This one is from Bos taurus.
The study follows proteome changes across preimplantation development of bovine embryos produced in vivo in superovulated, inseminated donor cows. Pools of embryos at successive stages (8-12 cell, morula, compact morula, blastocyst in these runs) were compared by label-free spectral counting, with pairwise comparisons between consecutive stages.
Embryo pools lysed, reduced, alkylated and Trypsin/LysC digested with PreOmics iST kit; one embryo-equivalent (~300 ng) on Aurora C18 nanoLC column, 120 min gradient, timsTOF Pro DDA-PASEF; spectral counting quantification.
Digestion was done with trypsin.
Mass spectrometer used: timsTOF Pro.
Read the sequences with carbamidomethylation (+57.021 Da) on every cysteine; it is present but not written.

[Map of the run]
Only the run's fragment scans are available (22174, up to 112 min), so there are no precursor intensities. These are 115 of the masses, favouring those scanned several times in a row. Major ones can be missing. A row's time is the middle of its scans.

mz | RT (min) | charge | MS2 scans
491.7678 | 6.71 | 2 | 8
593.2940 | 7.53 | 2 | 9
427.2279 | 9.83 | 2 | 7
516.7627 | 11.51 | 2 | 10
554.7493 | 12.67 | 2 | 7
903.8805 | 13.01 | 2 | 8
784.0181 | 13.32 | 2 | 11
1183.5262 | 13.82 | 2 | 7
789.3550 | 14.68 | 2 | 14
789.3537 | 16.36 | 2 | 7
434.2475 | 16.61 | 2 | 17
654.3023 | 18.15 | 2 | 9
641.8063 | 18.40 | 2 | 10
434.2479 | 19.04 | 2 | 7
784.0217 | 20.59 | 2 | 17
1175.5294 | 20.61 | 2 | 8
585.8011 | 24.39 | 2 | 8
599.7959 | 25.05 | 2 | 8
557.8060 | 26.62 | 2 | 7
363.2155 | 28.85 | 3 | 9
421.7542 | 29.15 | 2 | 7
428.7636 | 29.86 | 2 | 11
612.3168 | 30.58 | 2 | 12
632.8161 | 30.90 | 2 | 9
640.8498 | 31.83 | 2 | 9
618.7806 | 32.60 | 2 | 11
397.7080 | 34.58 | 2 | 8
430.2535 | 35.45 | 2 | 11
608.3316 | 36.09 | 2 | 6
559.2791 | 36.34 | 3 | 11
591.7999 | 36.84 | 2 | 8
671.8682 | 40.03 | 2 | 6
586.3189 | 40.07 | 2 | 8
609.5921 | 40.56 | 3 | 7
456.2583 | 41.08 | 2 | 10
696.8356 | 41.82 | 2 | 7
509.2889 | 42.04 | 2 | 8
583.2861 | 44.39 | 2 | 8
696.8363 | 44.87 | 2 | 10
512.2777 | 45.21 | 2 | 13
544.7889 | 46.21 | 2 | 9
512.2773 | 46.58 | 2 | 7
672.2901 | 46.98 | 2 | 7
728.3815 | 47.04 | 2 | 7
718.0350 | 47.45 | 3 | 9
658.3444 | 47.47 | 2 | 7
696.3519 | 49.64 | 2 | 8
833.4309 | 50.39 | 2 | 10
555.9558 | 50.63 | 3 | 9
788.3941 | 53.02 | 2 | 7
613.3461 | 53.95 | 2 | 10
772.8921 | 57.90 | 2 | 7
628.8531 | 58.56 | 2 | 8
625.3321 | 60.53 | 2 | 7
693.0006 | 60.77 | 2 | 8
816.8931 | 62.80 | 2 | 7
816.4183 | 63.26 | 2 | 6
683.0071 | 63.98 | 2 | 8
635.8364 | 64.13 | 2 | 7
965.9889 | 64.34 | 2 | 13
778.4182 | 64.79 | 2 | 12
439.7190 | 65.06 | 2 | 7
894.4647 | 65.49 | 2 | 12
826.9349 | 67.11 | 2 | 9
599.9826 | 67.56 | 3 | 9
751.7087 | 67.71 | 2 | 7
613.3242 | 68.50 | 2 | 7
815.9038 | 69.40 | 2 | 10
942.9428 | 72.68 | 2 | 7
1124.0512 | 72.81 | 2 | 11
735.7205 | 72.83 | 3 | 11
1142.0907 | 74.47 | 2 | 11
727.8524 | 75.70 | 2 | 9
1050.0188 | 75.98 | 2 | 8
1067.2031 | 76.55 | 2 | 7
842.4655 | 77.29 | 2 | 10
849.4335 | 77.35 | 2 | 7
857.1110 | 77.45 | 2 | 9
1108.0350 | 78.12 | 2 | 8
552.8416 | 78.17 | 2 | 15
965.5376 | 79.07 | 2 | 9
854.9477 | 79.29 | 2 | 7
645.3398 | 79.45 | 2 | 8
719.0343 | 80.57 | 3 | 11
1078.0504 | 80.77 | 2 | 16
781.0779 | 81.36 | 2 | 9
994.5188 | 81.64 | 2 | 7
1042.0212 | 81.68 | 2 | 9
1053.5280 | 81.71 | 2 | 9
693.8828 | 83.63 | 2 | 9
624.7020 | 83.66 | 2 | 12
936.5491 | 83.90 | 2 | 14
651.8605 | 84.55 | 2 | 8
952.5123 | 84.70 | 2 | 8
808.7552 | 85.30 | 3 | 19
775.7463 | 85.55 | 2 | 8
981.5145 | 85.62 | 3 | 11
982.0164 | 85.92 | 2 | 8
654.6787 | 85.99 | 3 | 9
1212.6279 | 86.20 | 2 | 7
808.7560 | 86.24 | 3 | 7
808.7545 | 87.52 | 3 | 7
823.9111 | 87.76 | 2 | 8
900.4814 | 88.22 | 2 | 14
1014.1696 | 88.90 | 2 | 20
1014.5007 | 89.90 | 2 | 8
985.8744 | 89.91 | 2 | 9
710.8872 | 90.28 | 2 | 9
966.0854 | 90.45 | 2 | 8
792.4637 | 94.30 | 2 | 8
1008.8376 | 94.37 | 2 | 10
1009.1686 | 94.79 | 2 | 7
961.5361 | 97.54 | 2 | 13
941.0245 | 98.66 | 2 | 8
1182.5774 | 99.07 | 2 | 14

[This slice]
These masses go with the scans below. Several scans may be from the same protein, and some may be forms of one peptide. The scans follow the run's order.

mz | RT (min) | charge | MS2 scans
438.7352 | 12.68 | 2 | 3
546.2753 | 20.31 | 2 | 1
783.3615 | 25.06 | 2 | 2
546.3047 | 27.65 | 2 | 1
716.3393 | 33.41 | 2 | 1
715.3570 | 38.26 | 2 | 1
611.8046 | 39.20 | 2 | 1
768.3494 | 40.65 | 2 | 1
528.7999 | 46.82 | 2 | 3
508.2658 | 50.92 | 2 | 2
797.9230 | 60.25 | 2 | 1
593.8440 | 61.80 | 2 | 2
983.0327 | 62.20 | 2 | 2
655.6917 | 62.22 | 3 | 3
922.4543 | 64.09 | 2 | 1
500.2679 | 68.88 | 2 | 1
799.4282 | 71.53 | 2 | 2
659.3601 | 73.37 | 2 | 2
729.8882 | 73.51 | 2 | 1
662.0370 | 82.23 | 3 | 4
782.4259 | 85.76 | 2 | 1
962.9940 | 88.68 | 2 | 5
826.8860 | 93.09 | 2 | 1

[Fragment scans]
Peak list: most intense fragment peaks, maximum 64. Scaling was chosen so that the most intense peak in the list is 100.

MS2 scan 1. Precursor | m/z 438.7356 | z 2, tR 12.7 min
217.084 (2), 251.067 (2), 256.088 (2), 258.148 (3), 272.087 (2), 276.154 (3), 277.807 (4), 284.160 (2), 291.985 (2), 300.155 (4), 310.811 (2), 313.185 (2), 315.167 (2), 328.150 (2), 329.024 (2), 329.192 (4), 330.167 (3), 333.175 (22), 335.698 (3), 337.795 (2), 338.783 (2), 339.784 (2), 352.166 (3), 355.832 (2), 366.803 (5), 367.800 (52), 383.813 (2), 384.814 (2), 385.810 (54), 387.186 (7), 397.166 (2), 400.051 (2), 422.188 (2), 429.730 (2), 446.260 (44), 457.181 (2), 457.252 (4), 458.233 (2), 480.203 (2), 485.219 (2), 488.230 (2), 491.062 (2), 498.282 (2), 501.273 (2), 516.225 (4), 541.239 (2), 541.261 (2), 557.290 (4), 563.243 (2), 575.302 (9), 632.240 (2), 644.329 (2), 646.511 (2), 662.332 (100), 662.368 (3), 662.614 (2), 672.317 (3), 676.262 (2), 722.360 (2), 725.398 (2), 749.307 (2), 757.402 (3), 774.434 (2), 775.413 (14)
Ions assigned:
276.154 y2+
284.160 b3-H2O+
300.155 internal ELG
315.167 y3-H2O+
333.175 y3+
387.186 internal SELG
429.730 precursor-H2O++
446.260 y4+
557.290 y5-H2O+
575.302 y5+
662.332 y6+
757.402 y7-H2O+
775.413 y7+
Best match: TISELGEK
Certainty: 99%

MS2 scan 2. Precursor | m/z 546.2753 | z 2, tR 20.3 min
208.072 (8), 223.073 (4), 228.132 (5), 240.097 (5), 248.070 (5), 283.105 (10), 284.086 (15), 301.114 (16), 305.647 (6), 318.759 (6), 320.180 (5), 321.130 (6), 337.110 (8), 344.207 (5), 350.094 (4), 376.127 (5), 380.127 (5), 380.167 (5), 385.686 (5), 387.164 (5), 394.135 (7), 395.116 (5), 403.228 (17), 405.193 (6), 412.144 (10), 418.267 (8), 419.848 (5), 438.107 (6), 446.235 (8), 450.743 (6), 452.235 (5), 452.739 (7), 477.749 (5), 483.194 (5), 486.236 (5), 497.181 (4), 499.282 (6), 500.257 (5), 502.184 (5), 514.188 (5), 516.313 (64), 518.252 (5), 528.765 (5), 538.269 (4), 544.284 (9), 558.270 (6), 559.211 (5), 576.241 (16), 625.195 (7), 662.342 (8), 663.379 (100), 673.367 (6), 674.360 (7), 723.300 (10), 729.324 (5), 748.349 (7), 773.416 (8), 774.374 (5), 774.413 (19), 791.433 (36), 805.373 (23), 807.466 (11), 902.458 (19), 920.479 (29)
Ions assigned: none
Best match: unknown

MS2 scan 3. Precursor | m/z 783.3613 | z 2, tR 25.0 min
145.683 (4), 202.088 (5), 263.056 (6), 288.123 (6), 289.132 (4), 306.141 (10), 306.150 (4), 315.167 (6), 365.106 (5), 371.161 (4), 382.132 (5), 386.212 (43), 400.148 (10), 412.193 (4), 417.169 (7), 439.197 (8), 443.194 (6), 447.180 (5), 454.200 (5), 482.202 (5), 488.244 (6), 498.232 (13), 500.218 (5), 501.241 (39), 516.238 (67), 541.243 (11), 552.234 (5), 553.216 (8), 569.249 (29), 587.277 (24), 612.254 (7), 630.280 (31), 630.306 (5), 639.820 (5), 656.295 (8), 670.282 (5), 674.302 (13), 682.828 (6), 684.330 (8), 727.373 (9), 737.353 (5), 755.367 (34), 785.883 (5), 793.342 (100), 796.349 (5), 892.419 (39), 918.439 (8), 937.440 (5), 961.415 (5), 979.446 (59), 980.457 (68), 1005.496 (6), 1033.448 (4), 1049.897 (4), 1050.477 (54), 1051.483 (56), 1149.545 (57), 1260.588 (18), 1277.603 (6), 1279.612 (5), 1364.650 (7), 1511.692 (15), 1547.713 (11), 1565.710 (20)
Ions assigned:
315.167 internal SQV
386.212 y3+
400.148 b4-NH3+
417.169 b4+
488.244 a5+
498.232 b5-H2O+
501.241 y4+
516.238 b5+
587.277 b6+
630.280 y5+
630.306 y11-H2O++
656.295 b7-H2O+
674.302 b7+
682.828 y12++
755.367 b8-H2O+
793.342 y6+
892.419 y7+
918.439 b9-H2O+
979.446 y8+
980.457 y8+ M+1
1033.448 y9-NH3+
1050.477 y9+
1051.483 y9+ M+1
1149.545 y10+
1260.588 y11-NH3+
1277.603 y11+
1364.650 y12+
1565.710 precursor+
Best match: SNSQVASVYEDPNR
Certainty: 99%

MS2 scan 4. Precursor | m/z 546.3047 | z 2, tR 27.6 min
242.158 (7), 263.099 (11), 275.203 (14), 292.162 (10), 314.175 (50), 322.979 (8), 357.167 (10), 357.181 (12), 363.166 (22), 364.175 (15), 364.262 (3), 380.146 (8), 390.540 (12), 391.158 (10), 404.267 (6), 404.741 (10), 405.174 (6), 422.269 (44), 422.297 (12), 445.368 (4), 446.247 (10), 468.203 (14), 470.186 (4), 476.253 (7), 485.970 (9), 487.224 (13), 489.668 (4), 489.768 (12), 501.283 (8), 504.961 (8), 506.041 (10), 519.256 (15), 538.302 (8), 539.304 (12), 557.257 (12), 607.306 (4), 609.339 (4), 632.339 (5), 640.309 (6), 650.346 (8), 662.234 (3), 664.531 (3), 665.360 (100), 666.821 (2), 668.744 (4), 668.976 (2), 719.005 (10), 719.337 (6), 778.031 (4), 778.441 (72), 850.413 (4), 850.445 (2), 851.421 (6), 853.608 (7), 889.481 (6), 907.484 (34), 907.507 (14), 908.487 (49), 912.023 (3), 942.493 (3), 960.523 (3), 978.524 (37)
Ions assigned:
263.099 internal DF
275.203 y2+
314.175 b3+
391.158 internal GADF
404.267 y3-H2O+
422.269 y3+
489.768 y9++
665.360 y6+
778.441 y7+
889.481 y8-H2O+
907.484 y8+
960.523 y9-H2O+
978.524 y9+
Best match: LAELGADFKK
Certainty: 99%

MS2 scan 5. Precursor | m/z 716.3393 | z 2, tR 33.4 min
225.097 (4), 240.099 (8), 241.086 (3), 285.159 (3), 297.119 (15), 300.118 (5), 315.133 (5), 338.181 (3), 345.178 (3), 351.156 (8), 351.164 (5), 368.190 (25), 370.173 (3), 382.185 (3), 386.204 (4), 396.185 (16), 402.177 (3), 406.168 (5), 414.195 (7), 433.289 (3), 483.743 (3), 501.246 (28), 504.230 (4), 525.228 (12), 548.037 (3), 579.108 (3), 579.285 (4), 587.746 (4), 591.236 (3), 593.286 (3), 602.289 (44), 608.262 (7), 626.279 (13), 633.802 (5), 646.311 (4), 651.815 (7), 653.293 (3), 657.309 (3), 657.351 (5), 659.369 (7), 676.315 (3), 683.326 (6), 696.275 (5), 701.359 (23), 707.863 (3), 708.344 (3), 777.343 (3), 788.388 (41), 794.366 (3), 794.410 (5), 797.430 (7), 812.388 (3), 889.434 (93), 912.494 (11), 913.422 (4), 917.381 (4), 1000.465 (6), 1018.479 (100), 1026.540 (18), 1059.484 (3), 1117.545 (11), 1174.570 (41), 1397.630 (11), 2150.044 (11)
Ions assigned:
240.099 b2-H2O+
297.119 b3-H2O+
315.133 b3+
338.181 y2+
386.204 a4+
396.185 b4-H2O+
414.195 b4+
501.246 y3+
525.228 b5-H2O+
602.289 y4+
626.279 b6-H2O+
651.815 y11++
701.359 y5+
788.388 y6+
889.434 y7+
913.422 b9-H2O+
1000.465 y8-H2O+
1018.479 y8+
1117.545 y9+
1174.570 y10+
Best match: EQGVETSVTYYR
Certainty: 99%

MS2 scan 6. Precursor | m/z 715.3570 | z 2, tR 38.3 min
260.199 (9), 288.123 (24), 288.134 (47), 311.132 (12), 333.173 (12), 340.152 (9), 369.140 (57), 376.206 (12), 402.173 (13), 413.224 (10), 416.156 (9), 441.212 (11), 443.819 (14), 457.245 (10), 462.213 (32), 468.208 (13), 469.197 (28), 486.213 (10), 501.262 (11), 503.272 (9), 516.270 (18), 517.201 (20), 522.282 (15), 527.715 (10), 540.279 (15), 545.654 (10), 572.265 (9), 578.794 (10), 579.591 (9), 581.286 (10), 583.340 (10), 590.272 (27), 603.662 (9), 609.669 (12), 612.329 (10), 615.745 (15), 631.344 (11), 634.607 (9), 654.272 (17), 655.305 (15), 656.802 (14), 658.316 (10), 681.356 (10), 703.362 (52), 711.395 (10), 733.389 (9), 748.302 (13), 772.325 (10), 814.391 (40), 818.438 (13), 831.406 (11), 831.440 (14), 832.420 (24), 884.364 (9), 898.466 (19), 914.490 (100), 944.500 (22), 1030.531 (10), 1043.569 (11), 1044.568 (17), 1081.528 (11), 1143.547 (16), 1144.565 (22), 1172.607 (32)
Ions assigned:
333.173 y3+
369.140 b3-H2O+
462.213 y4+
468.208 b4-H2O+
469.197 b4-NH3+
486.213 b4+
522.282 y9++
572.265 y5-H2O+
581.286 b5-H2O+
590.272 y5+
703.362 y6+
814.391 y7-NH3+
831.406 y7+
944.500 y8+
1043.569 y9+
1172.607 y10+
Best match: EQEVLQLQEDAK
Certainty: 99%

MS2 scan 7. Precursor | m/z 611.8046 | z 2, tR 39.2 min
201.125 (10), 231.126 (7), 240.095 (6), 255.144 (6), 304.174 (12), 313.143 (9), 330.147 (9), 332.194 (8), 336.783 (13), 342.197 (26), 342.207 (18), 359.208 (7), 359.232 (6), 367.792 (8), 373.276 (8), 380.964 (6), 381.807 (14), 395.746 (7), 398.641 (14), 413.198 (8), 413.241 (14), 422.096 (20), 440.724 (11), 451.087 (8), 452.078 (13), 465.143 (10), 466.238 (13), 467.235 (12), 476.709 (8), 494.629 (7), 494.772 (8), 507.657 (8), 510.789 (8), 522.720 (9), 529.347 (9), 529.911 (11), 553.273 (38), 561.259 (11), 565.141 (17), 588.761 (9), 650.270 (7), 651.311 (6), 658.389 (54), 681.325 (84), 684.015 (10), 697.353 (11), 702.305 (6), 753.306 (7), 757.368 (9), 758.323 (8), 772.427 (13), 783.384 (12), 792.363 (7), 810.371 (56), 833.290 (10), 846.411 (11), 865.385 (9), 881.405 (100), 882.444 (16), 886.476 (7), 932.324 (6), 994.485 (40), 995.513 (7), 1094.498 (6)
Ions assigned:
201.125 a2+
342.207 b3+
413.241 b4+
466.238 y4+
553.273 y5+
681.325 y6+
757.368 b7+
792.363 y7-H2O+
810.371 y7+
881.405 y8+
994.485 y9+
Best match: DLLAEQSYAGR
Certainty: 99%

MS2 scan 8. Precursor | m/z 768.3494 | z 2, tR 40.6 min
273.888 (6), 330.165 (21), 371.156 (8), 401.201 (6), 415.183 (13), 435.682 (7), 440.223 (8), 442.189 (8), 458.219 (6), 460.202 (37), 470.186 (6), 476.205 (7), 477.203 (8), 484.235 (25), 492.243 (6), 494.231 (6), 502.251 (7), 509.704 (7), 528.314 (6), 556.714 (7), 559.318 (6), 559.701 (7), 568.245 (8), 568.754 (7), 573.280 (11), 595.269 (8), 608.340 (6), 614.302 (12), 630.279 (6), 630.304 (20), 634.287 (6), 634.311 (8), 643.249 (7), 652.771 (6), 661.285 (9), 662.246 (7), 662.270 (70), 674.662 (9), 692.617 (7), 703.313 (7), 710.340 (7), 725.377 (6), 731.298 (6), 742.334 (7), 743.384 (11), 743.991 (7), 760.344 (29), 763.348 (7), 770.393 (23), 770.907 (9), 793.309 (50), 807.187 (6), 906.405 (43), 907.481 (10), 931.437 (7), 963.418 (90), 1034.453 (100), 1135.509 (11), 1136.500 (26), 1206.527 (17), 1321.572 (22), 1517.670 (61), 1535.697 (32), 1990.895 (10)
Ions assigned:
330.165 b3+
401.201 b4+
476.205 y4+
484.235 b5-H2O+
502.251 b5+
568.245 y11++
573.280 b6+
595.269 y12-NH3++
630.304 b7+
652.771 y13-NH3++
661.285 y13++
662.270 y6+
725.377 b8-H2O+
743.384 b8+
793.309 y7+
906.405 y8+
931.437 b10+
963.418 y9+
1034.453 y10+
1135.509 y11+
1206.527 y12+
1321.572 y13+
1535.697 precursor+
Best match: ITDATAGLMGEEDGR
Certainty: 99%

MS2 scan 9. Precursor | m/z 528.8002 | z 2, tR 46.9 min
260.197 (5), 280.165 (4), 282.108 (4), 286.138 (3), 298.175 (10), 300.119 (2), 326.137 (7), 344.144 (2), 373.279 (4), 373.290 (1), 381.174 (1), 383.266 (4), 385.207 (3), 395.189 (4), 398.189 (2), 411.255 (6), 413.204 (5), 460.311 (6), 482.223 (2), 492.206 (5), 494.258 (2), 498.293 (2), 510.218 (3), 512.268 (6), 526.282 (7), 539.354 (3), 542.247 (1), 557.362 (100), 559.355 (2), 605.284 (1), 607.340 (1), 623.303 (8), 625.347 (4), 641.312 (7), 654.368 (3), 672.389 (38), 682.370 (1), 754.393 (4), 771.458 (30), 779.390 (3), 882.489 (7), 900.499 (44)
Ions assigned:
260.197 y2+
280.165 internal PSL-H2O
282.108 internal DPS-H2O
286.138 b3+
298.175 internal PSL
300.119 internal DPS
344.144 internal EVD
373.279 y3+
385.207 b4+
411.255 internal PSLI
413.204 internal DPSL
460.311 y4+
482.223 b5-H2O+
539.354 y5-H2O+
557.362 y5+
672.389 y6+
771.458 y7+
779.390 b8-H2O+
882.489 y8-H2O+
900.499 y8+
Best match: GVEVDPSLIK
Certainty: 99%

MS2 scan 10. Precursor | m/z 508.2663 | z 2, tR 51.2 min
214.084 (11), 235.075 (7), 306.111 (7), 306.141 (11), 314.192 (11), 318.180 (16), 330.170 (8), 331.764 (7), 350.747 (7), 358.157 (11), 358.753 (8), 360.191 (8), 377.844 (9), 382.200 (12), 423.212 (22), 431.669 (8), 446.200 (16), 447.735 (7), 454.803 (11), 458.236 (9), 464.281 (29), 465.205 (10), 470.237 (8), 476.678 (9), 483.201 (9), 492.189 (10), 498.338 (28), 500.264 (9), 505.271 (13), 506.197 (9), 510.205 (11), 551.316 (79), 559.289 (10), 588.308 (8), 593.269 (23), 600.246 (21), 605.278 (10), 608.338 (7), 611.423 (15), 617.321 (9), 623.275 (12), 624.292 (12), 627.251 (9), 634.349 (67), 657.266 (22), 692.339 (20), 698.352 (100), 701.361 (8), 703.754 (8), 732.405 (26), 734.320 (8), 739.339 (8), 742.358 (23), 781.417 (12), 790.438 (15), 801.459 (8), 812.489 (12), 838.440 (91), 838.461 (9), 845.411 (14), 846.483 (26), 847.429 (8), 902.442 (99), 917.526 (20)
Ions assigned:
306.111 internal M(+15.99)SA
306.141 internal SAF
318.180 b3+
423.212 y7++
464.281 y4+
465.205 b4+
551.316 y5+
605.278 b6-H2O+
623.275 b6+
634.349 y6-CH4SO+
698.352 y6+
781.417 y7-CH4SO+
838.440 y8-CH4SO+
845.411 y7+
902.442 y8+
Best match: LGFM(+15.99)SAFVK
Certainty: 99%

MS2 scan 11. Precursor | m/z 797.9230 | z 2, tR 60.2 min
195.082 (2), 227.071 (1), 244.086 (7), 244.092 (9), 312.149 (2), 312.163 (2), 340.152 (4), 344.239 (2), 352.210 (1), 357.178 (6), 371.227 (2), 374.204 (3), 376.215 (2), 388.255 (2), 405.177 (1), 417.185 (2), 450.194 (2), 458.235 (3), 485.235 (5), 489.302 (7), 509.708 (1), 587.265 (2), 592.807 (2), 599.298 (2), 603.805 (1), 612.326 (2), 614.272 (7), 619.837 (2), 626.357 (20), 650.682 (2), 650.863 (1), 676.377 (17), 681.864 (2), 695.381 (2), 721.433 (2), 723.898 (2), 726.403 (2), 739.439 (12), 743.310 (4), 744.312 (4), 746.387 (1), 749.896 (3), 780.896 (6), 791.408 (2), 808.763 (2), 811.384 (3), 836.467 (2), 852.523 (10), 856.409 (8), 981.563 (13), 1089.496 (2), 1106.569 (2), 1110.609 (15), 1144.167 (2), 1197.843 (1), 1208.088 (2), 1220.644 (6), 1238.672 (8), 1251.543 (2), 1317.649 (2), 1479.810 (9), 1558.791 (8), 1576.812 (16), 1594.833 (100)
Ions assigned:
340.152 b3-NH3+
357.178 b3+
376.215 y3+
619.837 y10++
626.357 y5+
721.433 y6-H2O+
739.439 y6+
856.409 b7+
1220.644 y10-H2O+
1238.672 y10+
1594.833 precursor+
Best match: IDQLQEELLHTQK
Certainty: 45%
Lower-ranked matches: IDQQLEELLHTQK, probability 45%
The peaks leave doubt about the order of one residue pair.

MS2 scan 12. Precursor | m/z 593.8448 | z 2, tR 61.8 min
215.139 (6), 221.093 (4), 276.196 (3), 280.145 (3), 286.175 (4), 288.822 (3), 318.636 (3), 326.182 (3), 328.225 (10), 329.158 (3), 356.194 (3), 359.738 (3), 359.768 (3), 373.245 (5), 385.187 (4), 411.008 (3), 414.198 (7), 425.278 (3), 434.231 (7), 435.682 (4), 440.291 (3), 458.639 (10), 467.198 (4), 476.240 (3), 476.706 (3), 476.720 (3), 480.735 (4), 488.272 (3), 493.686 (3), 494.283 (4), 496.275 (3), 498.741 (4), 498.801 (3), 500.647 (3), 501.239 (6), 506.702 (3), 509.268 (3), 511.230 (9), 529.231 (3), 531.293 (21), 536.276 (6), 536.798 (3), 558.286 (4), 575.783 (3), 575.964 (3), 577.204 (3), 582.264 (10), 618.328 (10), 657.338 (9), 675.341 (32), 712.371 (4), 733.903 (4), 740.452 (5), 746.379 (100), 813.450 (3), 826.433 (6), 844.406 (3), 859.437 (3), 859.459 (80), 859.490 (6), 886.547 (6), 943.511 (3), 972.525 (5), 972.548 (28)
Ions assigned:
215.139 b2+
328.225 b3+
385.187 internal PTW
434.231 y3+
531.293 y4+
618.328 y5+
657.338 y6-H2O+
675.341 y6+
746.379 y7+
859.459 y8+
972.548 y9+
Best match: TLLLAGSPTWK
Certainty: 99%

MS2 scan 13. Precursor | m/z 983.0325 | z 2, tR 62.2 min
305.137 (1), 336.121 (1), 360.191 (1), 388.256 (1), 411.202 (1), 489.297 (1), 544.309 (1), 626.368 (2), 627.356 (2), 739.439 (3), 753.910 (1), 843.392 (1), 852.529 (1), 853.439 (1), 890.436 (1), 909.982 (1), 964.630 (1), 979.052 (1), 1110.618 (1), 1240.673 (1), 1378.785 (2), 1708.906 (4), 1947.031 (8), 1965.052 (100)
Ions assigned:
388.256 y3+
489.297 y4+
626.368 y5+
739.439 y6+
852.529 y7+
853.439 b14++
909.982 b15++
1110.618 y9+
1965.052 precursor+
Best match: EKIDQLQEELLHTQLK
Certainty: 90%

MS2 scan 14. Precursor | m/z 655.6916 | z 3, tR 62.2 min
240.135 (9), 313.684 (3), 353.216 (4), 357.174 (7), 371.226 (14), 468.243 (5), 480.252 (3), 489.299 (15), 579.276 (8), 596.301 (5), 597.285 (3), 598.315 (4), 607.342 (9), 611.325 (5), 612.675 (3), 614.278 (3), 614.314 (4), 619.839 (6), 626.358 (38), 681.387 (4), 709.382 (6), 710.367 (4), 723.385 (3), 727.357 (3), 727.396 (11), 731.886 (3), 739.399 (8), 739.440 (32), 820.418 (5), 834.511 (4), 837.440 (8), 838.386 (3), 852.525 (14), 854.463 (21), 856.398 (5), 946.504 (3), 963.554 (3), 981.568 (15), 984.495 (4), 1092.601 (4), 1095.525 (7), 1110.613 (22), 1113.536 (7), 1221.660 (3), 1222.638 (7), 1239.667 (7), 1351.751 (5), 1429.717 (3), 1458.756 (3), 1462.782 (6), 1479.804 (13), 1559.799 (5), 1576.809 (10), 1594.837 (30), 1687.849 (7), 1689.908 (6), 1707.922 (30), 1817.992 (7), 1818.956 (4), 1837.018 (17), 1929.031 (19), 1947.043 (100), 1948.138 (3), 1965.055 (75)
The same neutral mass as scan 13, at another charge and at about the same time. The peaks in common include that scan's y4+, y5+, y6+, y7+ and y9+.
Ions assigned:
240.135 b2-H2O+
313.684 y5++
353.216 b3-H2O+
357.174 internal IDQ
371.226 b3+
468.243 b4-H2O+
480.252 internal LHTQ
489.299 y4+
596.301 b5-H2O+
597.285 b5-NH3+
611.325 y10-NH3++
612.675 y15+++
614.314 b5+
619.839 y10++
626.358 y5+
709.382 b6-H2O+
710.367 b6-NH3+
727.396 b6+
739.440 y6+
834.511 y7-H2O+
837.440 b7-H2O+
852.525 y7+
854.463 y14++
963.554 y8-H2O+
981.568 y8+
984.495 b8+
1092.601 y9-H2O+
1095.525 b9-H2O+
1110.613 y9+
1113.536 b9+
1351.751 y11+
1458.756 b12-H2O+
1462.782 y12-NH3+
1479.804 y12+
1559.799 b13-H2O+
1576.809 y13-H2O+
1594.837 y13+
1687.849 b14-H2O+
1689.908 y14-H2O+
1707.922 y14+
1817.992 y15-H2O+
1818.956 b15+
1965.055 precursor+
Best match: EKIDQLQEELLHTQLK
Certainty: 99%

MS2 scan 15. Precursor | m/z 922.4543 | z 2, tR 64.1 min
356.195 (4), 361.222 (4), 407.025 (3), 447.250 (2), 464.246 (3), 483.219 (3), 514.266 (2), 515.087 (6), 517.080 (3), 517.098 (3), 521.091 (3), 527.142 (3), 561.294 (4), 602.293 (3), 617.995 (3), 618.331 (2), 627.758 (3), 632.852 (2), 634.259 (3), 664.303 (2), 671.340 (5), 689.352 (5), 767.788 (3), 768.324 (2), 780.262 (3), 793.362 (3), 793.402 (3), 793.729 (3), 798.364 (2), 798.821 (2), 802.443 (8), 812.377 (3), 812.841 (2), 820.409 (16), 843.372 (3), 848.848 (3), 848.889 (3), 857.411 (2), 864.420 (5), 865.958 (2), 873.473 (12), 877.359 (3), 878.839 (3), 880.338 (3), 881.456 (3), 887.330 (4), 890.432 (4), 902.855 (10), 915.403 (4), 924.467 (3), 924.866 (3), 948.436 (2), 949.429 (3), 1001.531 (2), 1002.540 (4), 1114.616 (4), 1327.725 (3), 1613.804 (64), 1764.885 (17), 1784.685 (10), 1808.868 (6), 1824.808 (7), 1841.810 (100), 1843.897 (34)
Ions assigned:
361.222 y3+
561.294 y5+
671.340 y6-H2O+
689.352 y6+
802.443 y7+
843.372 b8+
873.473 y8+
1001.531 y9+
1114.616 y10+
1613.804 y15+
1843.897 precursor+
Best match: TEPEGSELQALQAEVSR
Certainty: 99%

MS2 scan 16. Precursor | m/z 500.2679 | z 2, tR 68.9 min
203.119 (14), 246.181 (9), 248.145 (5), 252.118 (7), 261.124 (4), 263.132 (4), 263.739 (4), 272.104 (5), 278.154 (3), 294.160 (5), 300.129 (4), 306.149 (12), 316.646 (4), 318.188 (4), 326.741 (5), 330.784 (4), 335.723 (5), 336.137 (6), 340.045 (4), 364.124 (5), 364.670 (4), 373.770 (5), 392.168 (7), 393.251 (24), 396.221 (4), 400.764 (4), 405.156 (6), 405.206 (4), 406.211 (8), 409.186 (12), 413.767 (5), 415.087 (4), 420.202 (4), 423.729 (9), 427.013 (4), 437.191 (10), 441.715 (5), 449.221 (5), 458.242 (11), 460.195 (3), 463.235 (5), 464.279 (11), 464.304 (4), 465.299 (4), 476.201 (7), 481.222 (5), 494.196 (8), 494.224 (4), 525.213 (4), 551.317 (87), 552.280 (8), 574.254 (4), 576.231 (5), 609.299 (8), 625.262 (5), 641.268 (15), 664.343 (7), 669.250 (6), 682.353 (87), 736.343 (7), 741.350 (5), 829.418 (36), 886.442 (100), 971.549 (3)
Relative to scan 10, this peptide measures about 16.00 Da lighter. Recurring here: scan 10's y4+ and y5+. Moved by the same mass: that scan's y6+ to 682.353, y7+ to 829.418, y8+ to 886.442.
Ions assigned:
246.181 y2+
336.137 internal GFM
393.251 y3+
406.211 y7-H2O++
449.221 b4+
464.279 y4+
551.317 y5+
664.343 y6-H2O+
682.353 y6+
736.343 b7-H2O+
829.418 y7+
886.442 y8+
Best match: LGFMSAFVK
Certainty: 99%

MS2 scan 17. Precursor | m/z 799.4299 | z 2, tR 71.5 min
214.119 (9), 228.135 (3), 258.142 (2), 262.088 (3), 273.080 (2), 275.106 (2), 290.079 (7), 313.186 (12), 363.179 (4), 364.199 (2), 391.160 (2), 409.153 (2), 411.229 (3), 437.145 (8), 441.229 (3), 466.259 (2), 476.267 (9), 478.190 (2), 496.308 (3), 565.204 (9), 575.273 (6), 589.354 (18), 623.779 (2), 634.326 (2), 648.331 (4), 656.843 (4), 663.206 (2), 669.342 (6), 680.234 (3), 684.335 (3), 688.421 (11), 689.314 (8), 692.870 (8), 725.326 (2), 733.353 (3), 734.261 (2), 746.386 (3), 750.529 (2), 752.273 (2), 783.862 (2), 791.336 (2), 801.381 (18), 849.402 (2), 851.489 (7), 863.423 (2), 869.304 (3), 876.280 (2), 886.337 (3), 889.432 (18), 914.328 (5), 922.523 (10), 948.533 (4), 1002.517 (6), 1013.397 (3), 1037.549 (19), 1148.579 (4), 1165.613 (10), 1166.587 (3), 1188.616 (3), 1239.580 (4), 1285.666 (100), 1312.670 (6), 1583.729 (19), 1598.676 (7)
Ions assigned:
214.119 b2+
313.186 b3+
575.273 y5+
634.326 y12-H2O++
689.314 y6+
692.870 y13++
889.432 y8+
1002.517 y9+
1188.616 y11+
1285.666 y12+
Best match: NVVPSVLSINGDLDR
Certainty: 99%

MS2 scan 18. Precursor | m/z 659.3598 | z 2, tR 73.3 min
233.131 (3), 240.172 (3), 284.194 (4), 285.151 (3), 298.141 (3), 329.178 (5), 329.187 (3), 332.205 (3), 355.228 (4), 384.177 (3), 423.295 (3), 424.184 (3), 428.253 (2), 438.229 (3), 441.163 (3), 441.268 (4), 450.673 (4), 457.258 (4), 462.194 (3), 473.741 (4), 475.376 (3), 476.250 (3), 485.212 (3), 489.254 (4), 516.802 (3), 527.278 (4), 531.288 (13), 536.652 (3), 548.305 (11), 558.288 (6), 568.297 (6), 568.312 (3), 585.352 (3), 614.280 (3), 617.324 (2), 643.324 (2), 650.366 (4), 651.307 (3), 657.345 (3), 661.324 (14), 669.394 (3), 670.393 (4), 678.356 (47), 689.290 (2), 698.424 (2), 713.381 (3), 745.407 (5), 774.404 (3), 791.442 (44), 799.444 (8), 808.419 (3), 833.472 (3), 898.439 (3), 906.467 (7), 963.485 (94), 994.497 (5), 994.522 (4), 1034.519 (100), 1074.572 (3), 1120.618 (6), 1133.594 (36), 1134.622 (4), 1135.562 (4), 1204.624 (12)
Ions assigned:
284.194 b3+
355.228 b4+
473.741 y8-NH3++
527.278 b6+
531.288 y4+
558.288 y10-H2O++
650.366 precursor-H2O++
661.324 y5-NH3+
678.356 y5+
774.404 y6-NH3+
791.442 y6+
906.467 y7+
963.485 y8+
1034.519 y9+
1133.594 y10+
1204.624 y11+
Best match: IAVAGDLFQLDR
Certainty: 99%

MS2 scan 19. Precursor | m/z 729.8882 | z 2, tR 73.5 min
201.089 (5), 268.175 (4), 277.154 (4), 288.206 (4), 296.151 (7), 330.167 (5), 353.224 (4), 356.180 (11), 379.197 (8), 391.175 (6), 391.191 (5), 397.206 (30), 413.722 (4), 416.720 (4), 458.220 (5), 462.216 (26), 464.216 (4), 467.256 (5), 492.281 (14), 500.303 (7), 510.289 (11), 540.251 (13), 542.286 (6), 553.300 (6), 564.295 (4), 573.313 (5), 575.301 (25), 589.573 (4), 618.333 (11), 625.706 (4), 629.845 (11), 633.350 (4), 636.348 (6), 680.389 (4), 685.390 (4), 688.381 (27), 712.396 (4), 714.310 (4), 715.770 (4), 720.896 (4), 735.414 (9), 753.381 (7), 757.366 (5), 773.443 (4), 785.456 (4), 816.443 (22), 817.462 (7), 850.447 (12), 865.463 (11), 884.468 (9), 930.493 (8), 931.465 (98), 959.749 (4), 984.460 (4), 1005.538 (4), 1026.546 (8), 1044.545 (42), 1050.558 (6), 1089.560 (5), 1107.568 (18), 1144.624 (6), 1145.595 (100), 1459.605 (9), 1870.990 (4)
Ions assigned:
201.089 b2+
391.175 y3+
397.206 b4-H2O+
458.220 internal TIN(+0.98)Q
462.216 y4+
510.289 b5-H2O+
564.295 y10-H2O++
575.301 y5+
629.845 y11++
688.381 y6+
753.381 b7-H2O+
816.443 y7+
884.468 b8+
931.465 y8+
1026.546 y9-H2O+
1044.545 y9+
1145.595 y10+
Best match: EAITIN(+0.98)QLLADEK
Certainty: 98%

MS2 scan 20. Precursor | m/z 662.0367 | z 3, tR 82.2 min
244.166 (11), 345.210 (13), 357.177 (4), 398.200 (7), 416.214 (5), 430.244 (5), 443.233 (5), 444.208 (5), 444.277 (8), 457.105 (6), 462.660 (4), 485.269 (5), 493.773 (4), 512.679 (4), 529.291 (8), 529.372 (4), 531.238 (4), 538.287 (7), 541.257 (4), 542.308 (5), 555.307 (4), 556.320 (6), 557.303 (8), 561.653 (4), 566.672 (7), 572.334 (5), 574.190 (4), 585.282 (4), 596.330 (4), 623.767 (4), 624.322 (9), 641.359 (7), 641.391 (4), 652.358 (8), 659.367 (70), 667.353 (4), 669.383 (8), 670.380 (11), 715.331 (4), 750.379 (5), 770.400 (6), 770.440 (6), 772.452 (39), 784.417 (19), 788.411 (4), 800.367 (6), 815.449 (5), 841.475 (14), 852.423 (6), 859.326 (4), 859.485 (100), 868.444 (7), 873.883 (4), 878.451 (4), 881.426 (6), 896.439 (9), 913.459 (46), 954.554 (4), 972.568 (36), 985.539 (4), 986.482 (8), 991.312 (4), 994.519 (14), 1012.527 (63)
Ions assigned:
244.166 y2+
345.210 y3+
357.177 internal NEI
416.214 internal SLSQ
430.244 y8++
444.277 y4+
485.269 internal KNEI
538.287 b5-H2O+
555.307 y5-NH3+
572.334 y5+
641.359 y6-H2O+
641.391 a6+
652.358 b6-NH3+
659.367 y6+
669.383 b6+
772.452 y7+
784.417 b7+
841.475 y8-H2O+
859.485 y8+
896.439 b8-NH3+
913.459 b8+
954.554 y9-H2O+
972.568 y9+
994.519 b9-H2O+
1012.527 b9+
Best match: AKNEILDEVISLSQVTPK
Certainty: 99%

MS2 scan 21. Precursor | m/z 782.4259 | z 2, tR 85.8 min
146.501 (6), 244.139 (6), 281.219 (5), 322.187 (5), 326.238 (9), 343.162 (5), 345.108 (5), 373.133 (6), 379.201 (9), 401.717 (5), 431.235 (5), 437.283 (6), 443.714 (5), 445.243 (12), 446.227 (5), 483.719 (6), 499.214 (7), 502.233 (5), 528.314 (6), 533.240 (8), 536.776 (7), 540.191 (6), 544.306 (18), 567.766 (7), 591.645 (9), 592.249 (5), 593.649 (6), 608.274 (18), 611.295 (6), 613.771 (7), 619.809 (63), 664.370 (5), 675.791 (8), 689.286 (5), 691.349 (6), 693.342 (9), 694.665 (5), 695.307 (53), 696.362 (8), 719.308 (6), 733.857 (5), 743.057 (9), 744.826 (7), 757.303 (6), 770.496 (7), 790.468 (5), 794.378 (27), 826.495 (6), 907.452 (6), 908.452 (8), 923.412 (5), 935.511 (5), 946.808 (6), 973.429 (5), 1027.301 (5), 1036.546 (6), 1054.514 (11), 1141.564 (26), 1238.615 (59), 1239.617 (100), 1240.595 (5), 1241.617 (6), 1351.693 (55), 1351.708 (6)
Ions assigned:
322.187 y2+
326.238 b3+
445.243 internal LPSF
533.240 y5-H2O+
608.274 y6+
611.295 y12-NH3++
619.809 y12++
695.307 y7+
770.496 b7+
794.378 y8+
907.452 y9+
1054.514 y10+
1141.564 y11+
1238.615 y12+
1351.708 y13+
Best match: VILPSFLVSGGDGFR
Certainty: 99%

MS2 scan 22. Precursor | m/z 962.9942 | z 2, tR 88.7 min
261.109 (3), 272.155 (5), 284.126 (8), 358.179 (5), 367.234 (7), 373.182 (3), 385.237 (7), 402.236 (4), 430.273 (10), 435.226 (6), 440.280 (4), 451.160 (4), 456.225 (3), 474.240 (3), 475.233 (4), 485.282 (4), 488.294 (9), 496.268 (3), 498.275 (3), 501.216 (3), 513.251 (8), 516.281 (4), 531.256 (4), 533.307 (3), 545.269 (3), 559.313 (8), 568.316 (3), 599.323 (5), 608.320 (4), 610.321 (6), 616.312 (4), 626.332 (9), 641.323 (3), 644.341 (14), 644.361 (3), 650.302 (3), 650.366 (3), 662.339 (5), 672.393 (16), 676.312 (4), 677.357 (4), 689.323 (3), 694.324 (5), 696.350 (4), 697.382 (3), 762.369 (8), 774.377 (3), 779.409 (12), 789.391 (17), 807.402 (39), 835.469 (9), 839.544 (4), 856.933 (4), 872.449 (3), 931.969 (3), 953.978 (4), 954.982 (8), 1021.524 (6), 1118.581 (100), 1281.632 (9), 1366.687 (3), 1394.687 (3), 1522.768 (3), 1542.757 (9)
Ions assigned:
367.234 b4-H2O+
385.237 b4+
430.273 y4+
498.275 b5-H2O+
516.281 b5+
559.313 y5+
626.332 b6-H2O+
641.323 y11++
644.341 b6+
672.393 y6+
696.350 y12-H2O++
762.369 y13-NH3++
779.409 a7+
789.391 b7-H2O+
807.402 b7+
835.469 y7+
953.978 precursor-H2O++
1021.524 y9+
1118.581 y10+
1281.632 y11+
1366.687 b12+
Best match: LGLTMQYPEGYLEALAR
Certainty: 99%

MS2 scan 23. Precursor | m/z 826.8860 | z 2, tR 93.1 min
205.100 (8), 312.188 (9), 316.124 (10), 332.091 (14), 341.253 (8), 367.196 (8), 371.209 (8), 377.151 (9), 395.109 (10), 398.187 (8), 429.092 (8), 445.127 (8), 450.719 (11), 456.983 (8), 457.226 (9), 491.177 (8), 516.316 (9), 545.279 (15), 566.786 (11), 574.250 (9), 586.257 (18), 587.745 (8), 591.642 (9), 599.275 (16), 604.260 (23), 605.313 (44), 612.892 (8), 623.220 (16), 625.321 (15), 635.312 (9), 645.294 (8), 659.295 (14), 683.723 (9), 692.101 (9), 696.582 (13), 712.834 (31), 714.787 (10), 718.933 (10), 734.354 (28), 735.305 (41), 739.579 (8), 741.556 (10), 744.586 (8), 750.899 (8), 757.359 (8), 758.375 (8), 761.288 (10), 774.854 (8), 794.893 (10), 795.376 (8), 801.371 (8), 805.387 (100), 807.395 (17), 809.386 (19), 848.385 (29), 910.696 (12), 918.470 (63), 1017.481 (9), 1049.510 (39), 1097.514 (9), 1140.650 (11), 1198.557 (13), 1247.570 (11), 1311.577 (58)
Ions assigned:
457.226 b4+
586.257 b5-H2O+
604.260 b5+
605.313 y5+
712.834 y12++
734.354 y6+
735.305 b6+
794.893 precursor-CH4SO++
805.387 y7+
848.385 b7+
918.470 y8+
1049.510 y9+
1247.570 y11-CH4SO+
1311.577 y11+
Best match: DLLDM(+15.99)MIAEEESLK
Certainty: 99%

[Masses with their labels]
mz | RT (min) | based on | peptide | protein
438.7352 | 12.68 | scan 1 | TISELGEK | DLST
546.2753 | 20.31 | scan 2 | unassigned | -
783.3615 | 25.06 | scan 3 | SNSQVASVYEDPNR | PADI6
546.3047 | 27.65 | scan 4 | LAELGADFKK | CLN5
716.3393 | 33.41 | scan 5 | EQGVETSVTYYR | CYB5B
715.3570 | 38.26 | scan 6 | EQEVLQLQEDAK | MRPS26
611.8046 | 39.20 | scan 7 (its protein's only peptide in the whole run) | DLLAEQSYAGR | THEM6 (rests on one peptide)
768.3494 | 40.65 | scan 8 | ITDATAGLMGEEDGR | GPLD1
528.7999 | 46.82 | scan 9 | GVEVDPSLIK | OPA1
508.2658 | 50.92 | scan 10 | LGFM(+15.99)SAFVK | DLST
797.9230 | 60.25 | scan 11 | IDQLQEELLHTQK (only a guess) | a variant or close relative of OPA1, if the peptide is right
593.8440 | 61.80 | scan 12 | TLLLAGSPTWK | GPLD1
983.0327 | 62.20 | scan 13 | EKIDQLQEELLHTQLK | OPA1
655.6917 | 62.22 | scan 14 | EKIDQLQEELLHTQLK | OPA1
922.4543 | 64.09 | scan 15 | TEPEGSELQALQAEVSR | NUMA1
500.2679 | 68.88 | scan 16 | LGFMSAFVK | DLST
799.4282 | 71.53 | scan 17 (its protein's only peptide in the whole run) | NVVPSVLSINGDLDR | POLG2 (rests on one peptide)
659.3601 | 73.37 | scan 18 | IAVAGDLFQLDR | GAS6
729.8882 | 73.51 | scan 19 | EAITIN(+0.98)QLLADEK | PADI6
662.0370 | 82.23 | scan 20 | AKNEILDEVISLSQVTPK | OPA1
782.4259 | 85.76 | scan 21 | VILPSFLVSGGDGFR | a variant or close relative of NT5E
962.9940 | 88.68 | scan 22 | LGLTMQYPEGYLEALAR | UHRF1
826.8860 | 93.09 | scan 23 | DLLDM(+15.99)MIAEEESLK | PRC1

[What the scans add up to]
- Scans 1, 10 and 16: 2 peptides of Dihydrolipoyllysine-residue succinyltransferase component of 2-oxoglutarate dehydrogenase complex, mitochondrial (DLST, P11179). These scans cover residues 280-288 and 348-355 of its 455 residues.
- Scans 3 and 19: 2 peptides of Protein-arginine deiminase (PADI6, A0AAA9TGP5). These scans cover residues 333-346 and 536-548 of its 688 residues.
- Scans 8 and 12: 2 peptides of Phosphatidylinositol-glycan-specific phospholipase D (GPLD1, P80109). These scans cover residues 592-602 and 742-756 of its 839 residues.
- Scans 9, 13, 14 and 20: 3 peptides of Dynamin-like GTPase OPA1, mitochondrial (OPA1, A0A3Q1LJL3). These scans cover residues 284-299, 668-685 and 896-905 of its 1031 residues. Scan 11 may belong here too.